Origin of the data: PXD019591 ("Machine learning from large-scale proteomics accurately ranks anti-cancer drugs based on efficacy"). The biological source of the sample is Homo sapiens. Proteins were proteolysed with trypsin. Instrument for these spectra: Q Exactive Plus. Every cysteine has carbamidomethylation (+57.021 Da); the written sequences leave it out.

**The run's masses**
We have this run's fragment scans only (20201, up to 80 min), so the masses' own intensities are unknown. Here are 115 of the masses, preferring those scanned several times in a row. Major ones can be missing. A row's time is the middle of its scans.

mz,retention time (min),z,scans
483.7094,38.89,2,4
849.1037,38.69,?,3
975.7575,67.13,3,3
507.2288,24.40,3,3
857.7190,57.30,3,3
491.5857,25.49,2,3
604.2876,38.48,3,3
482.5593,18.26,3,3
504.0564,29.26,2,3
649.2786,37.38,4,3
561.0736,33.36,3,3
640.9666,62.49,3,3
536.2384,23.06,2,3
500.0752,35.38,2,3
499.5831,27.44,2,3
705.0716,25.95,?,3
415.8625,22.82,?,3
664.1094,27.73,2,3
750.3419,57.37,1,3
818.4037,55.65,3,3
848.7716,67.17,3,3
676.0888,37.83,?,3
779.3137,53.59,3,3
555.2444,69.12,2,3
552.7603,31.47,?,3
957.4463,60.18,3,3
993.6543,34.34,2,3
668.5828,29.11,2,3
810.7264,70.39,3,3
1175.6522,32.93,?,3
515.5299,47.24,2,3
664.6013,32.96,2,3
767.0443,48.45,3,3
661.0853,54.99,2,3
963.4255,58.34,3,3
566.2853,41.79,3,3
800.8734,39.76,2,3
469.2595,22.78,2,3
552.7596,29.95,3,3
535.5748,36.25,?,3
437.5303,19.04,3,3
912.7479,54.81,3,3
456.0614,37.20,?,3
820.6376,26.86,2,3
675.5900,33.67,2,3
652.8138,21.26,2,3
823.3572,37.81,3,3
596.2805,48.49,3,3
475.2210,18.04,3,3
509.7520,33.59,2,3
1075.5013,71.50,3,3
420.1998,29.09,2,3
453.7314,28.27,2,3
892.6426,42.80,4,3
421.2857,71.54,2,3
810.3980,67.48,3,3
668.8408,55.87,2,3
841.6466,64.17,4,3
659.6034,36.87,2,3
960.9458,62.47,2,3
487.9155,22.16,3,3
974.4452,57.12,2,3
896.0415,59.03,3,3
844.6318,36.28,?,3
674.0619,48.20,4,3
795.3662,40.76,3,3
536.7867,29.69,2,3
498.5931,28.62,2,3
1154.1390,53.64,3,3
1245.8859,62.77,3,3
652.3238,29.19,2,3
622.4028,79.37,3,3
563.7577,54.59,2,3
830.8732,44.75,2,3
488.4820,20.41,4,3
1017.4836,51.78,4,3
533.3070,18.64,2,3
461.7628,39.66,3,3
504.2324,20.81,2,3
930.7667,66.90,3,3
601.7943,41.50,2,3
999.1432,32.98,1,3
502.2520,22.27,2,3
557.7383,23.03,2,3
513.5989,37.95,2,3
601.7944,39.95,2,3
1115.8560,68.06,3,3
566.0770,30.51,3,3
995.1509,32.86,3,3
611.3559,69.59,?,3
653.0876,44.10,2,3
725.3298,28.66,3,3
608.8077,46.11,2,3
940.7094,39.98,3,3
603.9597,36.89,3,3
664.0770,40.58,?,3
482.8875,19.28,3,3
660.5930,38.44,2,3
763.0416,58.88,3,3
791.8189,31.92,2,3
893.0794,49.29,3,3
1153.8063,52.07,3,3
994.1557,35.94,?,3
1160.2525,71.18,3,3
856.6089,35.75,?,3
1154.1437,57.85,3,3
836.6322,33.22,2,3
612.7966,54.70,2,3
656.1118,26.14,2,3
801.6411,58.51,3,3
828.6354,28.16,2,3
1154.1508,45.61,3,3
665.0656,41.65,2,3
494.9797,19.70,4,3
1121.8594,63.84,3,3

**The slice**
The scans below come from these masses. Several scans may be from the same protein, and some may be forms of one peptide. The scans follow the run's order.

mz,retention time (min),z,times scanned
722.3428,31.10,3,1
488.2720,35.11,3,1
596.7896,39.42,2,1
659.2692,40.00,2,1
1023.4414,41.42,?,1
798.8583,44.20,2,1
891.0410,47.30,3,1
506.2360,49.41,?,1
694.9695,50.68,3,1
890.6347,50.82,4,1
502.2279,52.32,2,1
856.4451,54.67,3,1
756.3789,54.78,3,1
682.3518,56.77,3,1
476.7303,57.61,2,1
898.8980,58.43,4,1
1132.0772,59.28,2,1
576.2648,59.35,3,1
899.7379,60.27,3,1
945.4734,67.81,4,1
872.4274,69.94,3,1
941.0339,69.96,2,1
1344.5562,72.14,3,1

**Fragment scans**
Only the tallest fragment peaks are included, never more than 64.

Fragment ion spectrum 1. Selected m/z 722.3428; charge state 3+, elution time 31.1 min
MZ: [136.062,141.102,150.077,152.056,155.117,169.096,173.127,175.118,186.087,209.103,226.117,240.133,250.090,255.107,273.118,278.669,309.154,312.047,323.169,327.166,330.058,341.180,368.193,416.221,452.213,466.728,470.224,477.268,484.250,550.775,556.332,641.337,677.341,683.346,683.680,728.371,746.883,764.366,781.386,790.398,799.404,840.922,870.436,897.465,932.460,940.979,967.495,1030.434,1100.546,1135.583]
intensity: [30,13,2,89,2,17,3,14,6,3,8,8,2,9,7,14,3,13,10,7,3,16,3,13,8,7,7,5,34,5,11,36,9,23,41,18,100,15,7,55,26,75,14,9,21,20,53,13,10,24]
Peak labels:
175.118  y1
240.133  internal-APA
323.169  internal-PQP
327.166  internal-PAAS
416.221  y4
466.728  b10-H3PO4^2+
484.250  y10^2+
550.775  b12-H3PO4^2+
641.337  y6
677.341  b7-H3PO4
728.371  y7
764.366  b8-H3PO4
781.386  y8-H2O
799.404  y8
870.436  y9
932.460  b10-H3PO4
967.495  y10
1030.434  b10
1100.546  b12-H3PO4
1135.583  y12
Candidate peptides:
* T(ph)PADRGPSPAPAPAASPQPGSR (medium, 75%)
* TPADRGPS(ph)PAPAPAASPQPGSR (very low, 15%)
Too few site-determining ions to place the modification firmly.

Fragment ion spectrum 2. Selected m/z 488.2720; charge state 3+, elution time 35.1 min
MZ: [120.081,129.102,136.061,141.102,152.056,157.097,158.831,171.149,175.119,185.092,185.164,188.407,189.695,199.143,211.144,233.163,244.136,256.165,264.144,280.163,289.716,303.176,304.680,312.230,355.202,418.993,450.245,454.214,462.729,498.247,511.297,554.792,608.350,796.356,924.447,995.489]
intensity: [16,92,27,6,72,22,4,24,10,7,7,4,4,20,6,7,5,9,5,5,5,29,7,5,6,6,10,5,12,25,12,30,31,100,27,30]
Peak labels:
129.102  a2
157.097  b2
171.149  internal-VV-CO
175.119  y1
199.143  internal-VV
256.165  b3
303.176  y2
312.230  internal-VVL
454.214  y7-NH3^2+
462.729  y7^2+
498.247  y8^2+
554.792  y9^2+
796.356  y6
924.447  y7
995.489  y8
Candidate peptides:
* GVVVLAKSYNEQR (high, 99%)

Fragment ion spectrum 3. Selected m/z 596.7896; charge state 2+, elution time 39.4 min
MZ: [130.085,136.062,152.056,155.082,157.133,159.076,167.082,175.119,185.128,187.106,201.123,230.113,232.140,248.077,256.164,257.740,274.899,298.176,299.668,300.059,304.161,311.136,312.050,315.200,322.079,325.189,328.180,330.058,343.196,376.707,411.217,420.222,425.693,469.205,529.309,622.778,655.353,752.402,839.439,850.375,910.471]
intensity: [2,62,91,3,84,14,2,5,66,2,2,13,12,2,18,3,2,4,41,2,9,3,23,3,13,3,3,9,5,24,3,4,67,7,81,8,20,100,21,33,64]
Peak labels:
155.082  internal-PG
157.133  a2
159.076  internal-AS
175.119  y1
185.128  b2
201.123  internal-SL
232.140  y2
256.164  b3
298.176  internal-PSL
299.668  y6-H3PO4^2+
315.200  a4
322.079  internal-PGS(ph)
325.189  b4-H2O
328.180  y7-H3PO4^2+
343.196  b4
376.707  y8-H3PO4^2+
420.222  y9-H3PO4^2+
425.693  y8^2+
469.205  y9^2+
529.309  y5
655.353  y7-H3PO4
752.402  y8-H3PO4
839.439  y9-H3PO4
850.375  y8
910.471  y10-H3PO4
Candidate peptides:
* AIASPGS(ph)PSLGR (high, 99%)

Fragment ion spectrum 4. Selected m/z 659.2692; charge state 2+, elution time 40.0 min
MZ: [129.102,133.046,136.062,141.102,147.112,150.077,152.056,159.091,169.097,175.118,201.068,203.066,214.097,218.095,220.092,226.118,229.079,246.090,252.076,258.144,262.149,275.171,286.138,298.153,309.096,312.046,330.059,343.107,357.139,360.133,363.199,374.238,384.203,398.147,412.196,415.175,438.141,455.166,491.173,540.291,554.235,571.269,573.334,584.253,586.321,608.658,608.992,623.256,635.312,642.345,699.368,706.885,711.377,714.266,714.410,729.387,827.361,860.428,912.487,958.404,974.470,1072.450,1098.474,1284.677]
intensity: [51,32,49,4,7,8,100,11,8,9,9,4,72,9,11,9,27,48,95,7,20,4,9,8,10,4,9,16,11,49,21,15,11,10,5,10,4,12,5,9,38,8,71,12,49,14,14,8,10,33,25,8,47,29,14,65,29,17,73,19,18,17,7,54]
Peak labels:
175.118  y1
218.095  a2
246.090  b2
262.149  y2
343.107  b3-NH3
360.133  b3
363.199  y3
491.173  b4
573.334  y5
729.387  y7-H3PO4
827.361  y7
860.428  y8-H3PO4
958.404  y8
974.470  y9-H3PO4
1072.450  y9
Candidate peptides:
* MNNMSS(ph)PLTSR (high, 98%)

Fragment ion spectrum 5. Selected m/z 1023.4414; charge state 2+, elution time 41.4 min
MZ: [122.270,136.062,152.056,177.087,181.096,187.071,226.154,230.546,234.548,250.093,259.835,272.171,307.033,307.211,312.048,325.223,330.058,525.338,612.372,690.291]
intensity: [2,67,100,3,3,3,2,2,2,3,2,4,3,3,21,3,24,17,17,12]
Peak labels:
177.087  y2
226.154  b2
307.211  b3-H2O
325.223  b3
525.338  b5
612.372  b6
690.291  y7
Candidate peptides:
* KPVTVSPTT(ph)PTS(ph)PTEGEAS (low, 45%)
* KPVTVSPT(ph)TPTS(ph)PTEGEAS (very low, 15%)
* KPVTVSPT(ph)T(ph)PTSPTEGEAS (very low, 10%)
* KPVTVSPTTPT(ph)S(ph)PTEGEAS (very low, 5%)
Too few site-determining ions to place the modification firmly.

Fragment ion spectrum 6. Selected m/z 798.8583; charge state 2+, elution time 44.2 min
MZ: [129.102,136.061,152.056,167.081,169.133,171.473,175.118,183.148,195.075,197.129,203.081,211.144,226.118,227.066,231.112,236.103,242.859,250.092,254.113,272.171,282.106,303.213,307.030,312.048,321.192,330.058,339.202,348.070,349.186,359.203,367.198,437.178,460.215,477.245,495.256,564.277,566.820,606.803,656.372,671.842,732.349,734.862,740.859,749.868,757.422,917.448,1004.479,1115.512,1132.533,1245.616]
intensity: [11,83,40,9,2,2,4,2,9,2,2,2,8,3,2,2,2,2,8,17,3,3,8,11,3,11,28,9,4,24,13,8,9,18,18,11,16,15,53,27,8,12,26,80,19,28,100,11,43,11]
Peak labels:
175.118  y1
183.148  internal-PL-CO
211.144  internal-PL
254.113  b3-H3PO4
272.171  y2
339.202  internal-PLQ
359.203  y3
367.198  b4-H3PO4
495.256  b5-H3PO4
656.372  y6
671.842  y12^2+
749.868  prec-H3PO4^2+
757.422  y7
917.448  y8
1004.479  y9
1115.512  y10-NH3
1132.533  y10
1245.616  y11
Candidate peptides:
* SS(ph)PLQSCTPSLSPR (medium, 65%)
* S(ph)SPLQSCTPSLSPR (very low, 30%)
Too few site-determining ions to place the modification firmly.

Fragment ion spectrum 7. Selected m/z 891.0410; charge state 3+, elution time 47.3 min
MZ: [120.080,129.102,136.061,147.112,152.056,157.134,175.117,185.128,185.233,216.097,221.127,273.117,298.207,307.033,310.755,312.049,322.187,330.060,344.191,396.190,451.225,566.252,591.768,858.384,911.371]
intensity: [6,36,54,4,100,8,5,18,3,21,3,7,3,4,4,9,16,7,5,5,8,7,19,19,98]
Peak labels:
120.080  immonium F
175.117  y1
322.187  y2
451.225  y3
566.252  y4
591.768  y10^2+
858.384  prec-H3PO4^3+
911.371  y17-H2O^2+
Candidate peptides:
* KVT(ph)FFEPGSGDEN(deam)GTSNKEDEFR (low, 55%)

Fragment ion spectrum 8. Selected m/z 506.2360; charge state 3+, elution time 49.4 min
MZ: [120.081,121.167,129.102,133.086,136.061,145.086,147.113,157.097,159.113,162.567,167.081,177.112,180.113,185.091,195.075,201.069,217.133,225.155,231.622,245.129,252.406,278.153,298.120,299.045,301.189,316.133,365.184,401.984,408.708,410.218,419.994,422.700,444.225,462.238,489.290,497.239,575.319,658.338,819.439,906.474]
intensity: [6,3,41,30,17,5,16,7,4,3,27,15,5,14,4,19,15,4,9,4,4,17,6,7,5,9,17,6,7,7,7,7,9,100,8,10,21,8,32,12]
Peak labels:
120.081  immonium F
129.102  y1-H2O
147.113  y1
157.097  internal-PS-CO
167.081  internal-PS-H2O
185.091  internal-PS
201.069  b2-H3PO4
217.133  internal-PF-CO
231.622  y4^2+
245.129  internal-PF
278.153  y2
298.120  b3-H3PO4
299.045  b2
316.133  internal-PSM
365.184  y3
422.700  b8-H3PO4^2+
444.225  y4-H2O
462.238  y4
575.319  y5
819.439  y7
906.474  y8
Candidate peptides:
* MS(ph)PSKSPFLPSMK (high, 98%)

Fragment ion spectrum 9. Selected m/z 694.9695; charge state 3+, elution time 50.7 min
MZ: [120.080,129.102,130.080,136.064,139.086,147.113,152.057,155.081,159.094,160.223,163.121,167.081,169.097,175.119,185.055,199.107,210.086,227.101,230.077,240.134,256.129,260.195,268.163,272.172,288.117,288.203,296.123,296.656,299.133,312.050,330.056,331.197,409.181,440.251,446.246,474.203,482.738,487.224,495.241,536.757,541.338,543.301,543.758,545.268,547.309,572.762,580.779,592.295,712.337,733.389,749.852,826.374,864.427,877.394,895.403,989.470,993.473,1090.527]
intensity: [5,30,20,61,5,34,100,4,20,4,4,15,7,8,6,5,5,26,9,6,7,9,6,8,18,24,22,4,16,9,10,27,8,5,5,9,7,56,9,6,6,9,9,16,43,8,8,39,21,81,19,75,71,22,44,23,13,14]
Peak labels:
129.102  y1-H2O
147.113  y1
155.081  internal-PG
159.094  immonium W
199.107  internal-PE-CO
227.101  internal-PE
230.077  b2
260.195  y2
288.117  internal-SEA
487.224  b4
536.757  y9-H2O^2+
547.309  y5
712.337  b7
733.389  y6
749.852  y14-H3PO4^2+
826.374  b8
864.427  y7
895.403  b9-H3PO4
993.473  y8
1090.527  y9
Candidate peptides:
* DNTRPGANS(ph)PEMWSEAIK (high, 99%)

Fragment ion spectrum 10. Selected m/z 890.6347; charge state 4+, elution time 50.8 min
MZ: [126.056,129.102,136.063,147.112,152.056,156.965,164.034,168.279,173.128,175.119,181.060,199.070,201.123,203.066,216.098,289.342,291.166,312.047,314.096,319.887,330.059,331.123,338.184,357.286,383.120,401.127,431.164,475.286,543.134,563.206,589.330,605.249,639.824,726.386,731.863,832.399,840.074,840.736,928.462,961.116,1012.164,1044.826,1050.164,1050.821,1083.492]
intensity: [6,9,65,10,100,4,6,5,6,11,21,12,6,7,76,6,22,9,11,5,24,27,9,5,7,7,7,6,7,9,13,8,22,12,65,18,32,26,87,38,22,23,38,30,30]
Peak labels:
129.102  y1-H2O
147.112  y1
199.070  b2-NH3
216.098  b2
291.166  y3
314.096  b3-NH3
331.123  b3
401.127  b4-NH3
475.286  y5
563.206  b5-H2O
589.330  y6
639.824  y12^2+
726.386  y7
731.863  y14^2+
Candidate peptides:
* SQDSYPVS(ph)PRPFSS(ph)PSMSPSHGMNIHNLASGK (very low, 20%)
* SQDSYPVS(ph)PRPFSSPSMS(ph)PSHGMNIHNLASGK (very low, 20%)
* SQDSYPVSPRPFSS(ph)PSMS(ph)PSHGMNIHNLASGK (very low, 15%)
* SQDSYPVS(ph)PRPFSSPS(ph)MSPSHGMNIHNLASGK (very low, 5%)
Too few site-determining ions to place the modification firmly.

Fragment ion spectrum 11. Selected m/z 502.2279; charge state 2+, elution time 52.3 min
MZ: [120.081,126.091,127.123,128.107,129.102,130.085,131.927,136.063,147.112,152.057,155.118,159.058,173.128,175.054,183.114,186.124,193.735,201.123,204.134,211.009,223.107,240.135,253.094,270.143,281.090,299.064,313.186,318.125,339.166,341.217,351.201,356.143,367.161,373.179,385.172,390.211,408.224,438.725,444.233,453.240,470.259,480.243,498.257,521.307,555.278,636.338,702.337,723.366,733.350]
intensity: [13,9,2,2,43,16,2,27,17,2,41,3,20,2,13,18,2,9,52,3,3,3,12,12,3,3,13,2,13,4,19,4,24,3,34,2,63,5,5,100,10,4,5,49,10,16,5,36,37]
Peak labels:
120.081  immonium F
129.102  y1-H2O
130.085  y1-NH3
147.112  y1
173.128  internal-LS-CO
183.114  b2-H3PO4
186.124  y2-H2O
201.123  internal-LS
204.134  y2
253.094  a2
270.143  b3-H3PO4
281.090  b2
351.201  y3
385.172  b4-H3PO4
390.211  y4-H2O
408.224  y4
453.240  prec-H3PO4^2+
498.257  b5-H3PO4
521.307  y5
555.278  b6-H3PO4
636.338  y6
723.366  y7
Candidate peptides:
* S(ph)LSDIGFGK (high, 99%)

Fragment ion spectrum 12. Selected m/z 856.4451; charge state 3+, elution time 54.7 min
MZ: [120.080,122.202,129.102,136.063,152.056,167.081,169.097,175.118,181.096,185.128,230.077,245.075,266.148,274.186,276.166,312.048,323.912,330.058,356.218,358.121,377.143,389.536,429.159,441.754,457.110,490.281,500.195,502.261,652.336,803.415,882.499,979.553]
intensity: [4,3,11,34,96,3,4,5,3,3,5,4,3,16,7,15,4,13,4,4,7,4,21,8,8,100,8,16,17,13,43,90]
Peak labels:
169.097  internal-PA
175.118  y1
185.128  internal-AL
266.148  internal-PPA
276.166  y2
441.754  y8^2+
490.281  y9^2+
502.261  y4
882.499  y8
979.553  y9
Candidate peptides:
* LS(ph)PSLNSRPSPISATPPALVPETR (very low, 25%)
* LSPSLNSRPS(ph)PISATPPALVPETR (very low, 15%)
* LSPSLNSRPSPIS(ph)ATPPALVPETR (very low, 5%)
* LSPS(ph)LNSRPSPISATPPALVPETR (very low, 5%)
Too few site-determining ions to place the modification firmly.

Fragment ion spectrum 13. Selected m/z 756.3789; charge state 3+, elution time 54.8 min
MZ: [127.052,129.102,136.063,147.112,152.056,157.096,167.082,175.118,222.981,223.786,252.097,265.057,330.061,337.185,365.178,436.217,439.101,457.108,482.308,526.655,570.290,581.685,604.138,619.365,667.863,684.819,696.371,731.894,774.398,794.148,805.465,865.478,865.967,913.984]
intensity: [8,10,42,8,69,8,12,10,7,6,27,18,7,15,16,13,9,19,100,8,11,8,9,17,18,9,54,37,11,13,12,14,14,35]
Peak labels:
175.118  y1
482.308  y4
619.365  y5
667.863  y12^2+
696.371  y13^2+
731.894  y14^2+
805.465  y7
865.478  y17^2+
Candidate peptides:
* SSVPS(ph)PGLAGPVTMTSVHPPIR (low, 55%)
* S(ph)SVPSPGLAGPVTMTSVHPPIR (very low, 20%)
* SS(ph)VPSPGLAGPVTMTSVHPPIR (very low, 10%)
Too few site-determining ions to place the modification firmly.

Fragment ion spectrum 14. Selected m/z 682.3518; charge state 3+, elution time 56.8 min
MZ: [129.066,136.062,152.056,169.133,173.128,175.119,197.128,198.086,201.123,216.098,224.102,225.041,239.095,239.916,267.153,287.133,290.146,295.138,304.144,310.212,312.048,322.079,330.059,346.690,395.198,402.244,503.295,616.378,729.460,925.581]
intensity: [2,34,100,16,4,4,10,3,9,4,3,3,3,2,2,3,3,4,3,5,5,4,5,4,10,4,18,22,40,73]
Peak labels:
169.133  internal-PV-CO
173.128  internal-LS-CO
175.119  y1
197.128  internal-PV
198.086  b2-H2O
201.123  internal-LS
216.098  b2
287.133  b3
310.212  internal-PVL
322.079  internal-PGS(ph)
402.244  y3
503.295  y4
616.378  y5
729.460  y6
925.581  y8
Candidate peptides:
* QSAPGS(ph)PLSSQPVLITVQR (medium, 80%)
* QSAPGSPLS(ph)SQPVLITVQR (very low, 5%)
Too few site-determining ions to place the modification firmly.

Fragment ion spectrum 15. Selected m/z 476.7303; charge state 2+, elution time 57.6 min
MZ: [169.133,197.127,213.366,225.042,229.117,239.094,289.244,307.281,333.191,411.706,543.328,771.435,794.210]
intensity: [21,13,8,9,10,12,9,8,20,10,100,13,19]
Peak labels:
197.127  b2-H3PO4
229.117  internal-LD
333.191  y2
543.328  y4
771.435  y6
Candidate peptides:
* T(ph)LDPLWK (high, 99%)

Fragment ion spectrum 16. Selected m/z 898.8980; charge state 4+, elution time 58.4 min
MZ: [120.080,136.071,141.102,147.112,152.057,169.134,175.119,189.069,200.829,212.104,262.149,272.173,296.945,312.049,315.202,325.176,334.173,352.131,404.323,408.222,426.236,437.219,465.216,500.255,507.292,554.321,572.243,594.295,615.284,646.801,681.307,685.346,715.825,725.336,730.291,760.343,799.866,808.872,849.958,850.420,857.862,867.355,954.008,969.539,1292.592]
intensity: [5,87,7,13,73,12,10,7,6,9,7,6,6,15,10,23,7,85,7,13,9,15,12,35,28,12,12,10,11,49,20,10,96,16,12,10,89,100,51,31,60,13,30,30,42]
Peak labels:
175.119  y1
189.069  b2
262.149  y2
334.173  internal-GYL
352.131  b3
426.236  internal-PVQT
437.219  a4
465.216  b4
500.255  y4
572.243  y15^3+
615.284  y5
646.801  y11^2+
681.307  y12-H3PO4^2+
760.343  y14-H3PO4^2+
808.872  y15-H3PO4^2+
857.862  y15^2+
1292.592  y11
Candidate peptides:
* MGYLPVQTVLEGDNMETPASS(ph)PQLSHDDTHSR (fairly high, 90%)

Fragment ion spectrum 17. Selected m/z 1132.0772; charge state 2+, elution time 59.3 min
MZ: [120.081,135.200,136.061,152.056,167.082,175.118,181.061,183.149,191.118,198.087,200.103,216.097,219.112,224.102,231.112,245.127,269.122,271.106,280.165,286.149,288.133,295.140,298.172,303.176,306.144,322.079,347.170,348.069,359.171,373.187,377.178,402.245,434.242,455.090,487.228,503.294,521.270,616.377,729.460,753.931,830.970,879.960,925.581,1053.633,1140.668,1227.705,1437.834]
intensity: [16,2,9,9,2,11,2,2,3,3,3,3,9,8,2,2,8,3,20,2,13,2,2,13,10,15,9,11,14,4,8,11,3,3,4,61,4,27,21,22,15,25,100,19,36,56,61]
Peak labels:
120.081  immonium F
175.118  y1
191.118  a2
198.087  internal-QS-H2O
200.103  internal-AQ
216.097  internal-QS
219.112  b2
286.149  y2-NH3
303.176  y2
322.079  internal-PGS(ph)
347.170  b3
402.245  y3
487.228  b5-H2O
503.294  y4
616.377  y5
729.460  y6
753.931  y14-H3PO4^2+
830.970  y16-H3PO4^2+
879.960  y16^2+
925.581  y8
1053.633  y9
1140.668  y10
1227.705  y11
1437.834  y13
Candidate peptides:
* FAQSAPGS(ph)PLSSQPVLITVQR (high, 99%)

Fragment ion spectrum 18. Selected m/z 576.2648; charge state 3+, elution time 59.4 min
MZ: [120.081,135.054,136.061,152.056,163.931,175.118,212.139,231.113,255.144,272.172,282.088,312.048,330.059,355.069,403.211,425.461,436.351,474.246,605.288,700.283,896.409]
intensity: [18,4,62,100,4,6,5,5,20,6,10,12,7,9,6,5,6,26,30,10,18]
Peak labels:
120.081  immonium F
175.118  y1
255.144  y2-NH3
272.172  y2
403.211  y3
474.246  y4
605.288  y5
700.283  b7-H2O
896.409  y8
Candidate peptides:
* HS(ph)VIGGSLGSFMAMPR (medium, 65%)
* HSVIGGS(ph)LGSFMAMPR (very low, 20%)
Too few site-determining ions to place the modification firmly.

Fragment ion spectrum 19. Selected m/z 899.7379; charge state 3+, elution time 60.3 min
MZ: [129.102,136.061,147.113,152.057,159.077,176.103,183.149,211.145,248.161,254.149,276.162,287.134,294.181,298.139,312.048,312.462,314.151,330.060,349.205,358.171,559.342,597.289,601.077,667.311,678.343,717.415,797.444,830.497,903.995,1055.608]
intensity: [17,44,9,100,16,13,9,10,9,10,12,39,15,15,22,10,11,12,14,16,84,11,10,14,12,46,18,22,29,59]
Peak labels:
129.102  y1-H2O
147.113  y1
159.077  b2
183.149  internal-PI-CO
211.145  internal-PI
248.161  y2
287.134  b3
349.205  y3
358.171  b4
559.342  y5
597.289  b7-H2O
717.415  y7
797.444  y15-H3PO4^2+
830.497  y8
1055.608  y10
Candidate peptides:
* TGQAGSLS(ph)GS(ph)PKPFS(ph)PQLSAPITTK (very low, 35%)
* TGQAGS(ph)LSGS(ph)PKPFS(ph)PQLSAPITTK (very low, 35%)
* TGQAGS(ph)LS(ph)GSPKPFS(ph)PQLSAPITTK (very low, 15%)
Too few site-determining ions to place the modification firmly.

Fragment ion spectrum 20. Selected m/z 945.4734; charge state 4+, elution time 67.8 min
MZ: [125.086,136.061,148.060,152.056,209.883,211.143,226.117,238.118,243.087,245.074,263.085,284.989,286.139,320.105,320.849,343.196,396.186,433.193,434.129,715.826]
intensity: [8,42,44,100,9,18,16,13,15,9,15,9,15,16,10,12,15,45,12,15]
Peak labels:
148.060  y1
245.074  y2-H2O
263.085  y2
286.139  internal-LGD
320.105  y3
343.196  b4
433.193  y4
Candidate peptides:
* LSAAPCIRPSSS(ph)PPTVAPASASLPQPILSNQGILGDE (very low, 25%)
* LSAAPCIRPSSSPPTVAPASASLPQPILS(ph)NQGILGDE (very low, 5%)
* LSAAPCIRPSSSPPTVAPASAS(ph)LPQPILSNQGILGDE (very low, 5%)
* LSAAPCIRPSSSPPTVAPAS(ph)ASLPQPILSNQGILGDE (very low, 5%)
Too few site-determining ions to place the modification firmly.

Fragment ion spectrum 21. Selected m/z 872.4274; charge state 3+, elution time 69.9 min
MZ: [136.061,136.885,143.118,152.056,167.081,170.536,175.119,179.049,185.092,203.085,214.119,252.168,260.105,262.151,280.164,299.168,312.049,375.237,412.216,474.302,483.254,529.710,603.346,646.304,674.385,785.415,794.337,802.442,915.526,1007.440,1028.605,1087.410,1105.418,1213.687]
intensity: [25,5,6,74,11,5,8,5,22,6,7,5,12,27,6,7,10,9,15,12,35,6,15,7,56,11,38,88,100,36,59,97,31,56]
Peak labels:
167.081  internal-PS-H2O
175.119  y1
185.092  internal-PS
262.151  y2
375.237  y3
412.216  internal-PSIN
474.302  y4
483.254  internal-PSINA
603.346  y5
674.385  y6
785.415  y7-NH3
794.337  b14^2+
802.442  y7
915.526  y8
1007.440  b9-H3PO4
1028.605  y9
1087.410  b9-H2O
1105.418  b9
1213.687  y11
Candidate peptides:
* RSSYEDS(ph)SLPSINALLQAEVLSR (very low, 30%)
* RSS(ph)YEDSSLPSINALLQAEVLSR (very low, 30%)
* RS(ph)SYEDSSLPSINALLQAEVLSR (very low, 30%)
* RSSYEDSS(ph)LPSINALLQAEVLSR (very low, 10%)
Too few site-determining ions to place the modification firmly.

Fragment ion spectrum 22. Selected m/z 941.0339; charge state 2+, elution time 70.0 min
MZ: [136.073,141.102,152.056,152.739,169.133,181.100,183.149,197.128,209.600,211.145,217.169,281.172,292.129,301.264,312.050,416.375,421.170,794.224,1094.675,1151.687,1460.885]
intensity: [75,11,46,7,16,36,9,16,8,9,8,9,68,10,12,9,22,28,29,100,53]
Peak labels: none made
Candidate peptides: no reliable match

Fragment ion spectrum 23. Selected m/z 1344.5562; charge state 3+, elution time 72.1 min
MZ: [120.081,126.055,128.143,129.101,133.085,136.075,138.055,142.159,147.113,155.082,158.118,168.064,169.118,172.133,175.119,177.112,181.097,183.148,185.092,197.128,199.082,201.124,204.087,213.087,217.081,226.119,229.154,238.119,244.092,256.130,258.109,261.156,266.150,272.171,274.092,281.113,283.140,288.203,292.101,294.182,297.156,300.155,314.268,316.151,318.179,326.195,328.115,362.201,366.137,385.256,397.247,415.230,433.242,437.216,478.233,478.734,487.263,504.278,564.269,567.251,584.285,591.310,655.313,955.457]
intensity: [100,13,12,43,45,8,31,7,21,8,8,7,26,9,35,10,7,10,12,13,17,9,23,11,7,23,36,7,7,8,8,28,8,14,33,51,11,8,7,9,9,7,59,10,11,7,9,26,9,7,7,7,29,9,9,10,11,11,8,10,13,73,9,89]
Peak labels:
120.081  immonium F
129.101  y1-H2O
147.113  y1
261.156  y2
300.155  internal-DLA
316.151  internal-SID
362.201  y3
415.230  y4-H2O
433.242  y4
504.278  y5
591.310  y6
Candidate peptides:
* S(ph)QSEESASAFSADDLMSIDLAEQMANDSDDSISAATNK (very low, 20%)
* SQSEES(ph)ASAFSADDLMSIDLAEQMANDSDDSISAATNK (very low, 10%)
* SQSEESASAFSADDLMSIDLAEQMANDS(ph)DDSISAATNK (very low, 10%)
* SQSEESASAFSADDLMSIDLAEQMANDSDDS(ph)ISAATNK (very low, 5%)
Too few site-determining ions to place the modification firmly.

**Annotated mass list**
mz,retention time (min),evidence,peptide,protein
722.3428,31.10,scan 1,T(ph)PADRGPSPAPAPAASPQPGSR (site uncertain),ZFPM1
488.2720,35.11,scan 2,GVVVLAKSYNEQR,AKR1C1 (or a close relative)
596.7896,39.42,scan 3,AIASPGS(ph)PSLGR,TNS1
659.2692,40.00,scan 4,MNNMSS(ph)PLTSR,DENND4A
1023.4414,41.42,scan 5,KPVTVSPTT(ph)PTS(ph)PTEGEAS (only a guess),"DYNC1LI1, if the peptide is right"
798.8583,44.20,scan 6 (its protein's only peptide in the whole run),SS(ph)PLQSCTPSLSPR (site uncertain),ACD (rests on one peptide)
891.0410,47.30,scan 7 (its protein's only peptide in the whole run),KVT(ph)FFEPGSGDEN(deam)GTSNKEDEFR (uncertain),"STAU1, if the peptide is right (rests on one peptide)"
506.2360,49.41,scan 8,MS(ph)PSKSPFLPSMK,ARID1B
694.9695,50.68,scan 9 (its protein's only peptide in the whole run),DNTRPGANS(ph)PEMWSEAIK,DDX1 (rests on one peptide)
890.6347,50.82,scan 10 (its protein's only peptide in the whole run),SQDSYPVS(ph)PRPFSS(ph)PSMSPSHGMNIHNLASGK (only a guess),"RANBP9, if the peptide is right (rests on one peptide)"
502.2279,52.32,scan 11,S(ph)LSDIGFGK,CDK18
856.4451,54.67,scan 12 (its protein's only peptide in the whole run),LS(ph)PSLNSRPSPISATPPALVPETR (only a guess),"FBXO42, if the peptide is right (rests on one peptide)"
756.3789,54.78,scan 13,SSVPS(ph)PGLAGPVTMTSVHPPIR (site uncertain),TRIM24
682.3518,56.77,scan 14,QSAPGS(ph)PLSSQPVLITVQR (site uncertain),FOXK2
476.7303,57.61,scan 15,T(ph)LDPLWK,CDC42BPB
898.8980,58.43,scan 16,MGYLPVQTVLEGDNMETPASS(ph)PQLSHDDTHSR,DMD
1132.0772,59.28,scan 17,FAQSAPGS(ph)PLSSQPVLITVQR,FOXK2
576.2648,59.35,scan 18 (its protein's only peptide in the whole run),HS(ph)VIGGSLGSFMAMPR (site uncertain),CDK17 (rests on one peptide)
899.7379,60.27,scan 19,TGQAGSLS(ph)GS(ph)PKPFS(ph)PQLSAPITTK (site uncertain),ZMYND8
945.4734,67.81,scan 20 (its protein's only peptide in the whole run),LSAAPCIRPSSS(ph)PPTVAPASASLPQPILSNQGILGDE (only a guess),"NISCH, if the peptide is right (rests on one peptide)"
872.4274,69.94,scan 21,RSSYEDS(ph)SLPSINALLQAEVLSR (site uncertain),HNF4A
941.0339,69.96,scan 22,unknown,-
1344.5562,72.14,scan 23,S(ph)QSEESASAFSADDLMSIDLAEQMANDSDDSISAATNK (only a guess),"MRE11, if the peptide is right"

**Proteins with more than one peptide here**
- Scans 14 and 17: 2 peptides of Forkhead box protein K2 (FOXK2, Q01167). These scans cover residues 421-441 of its 660 residues.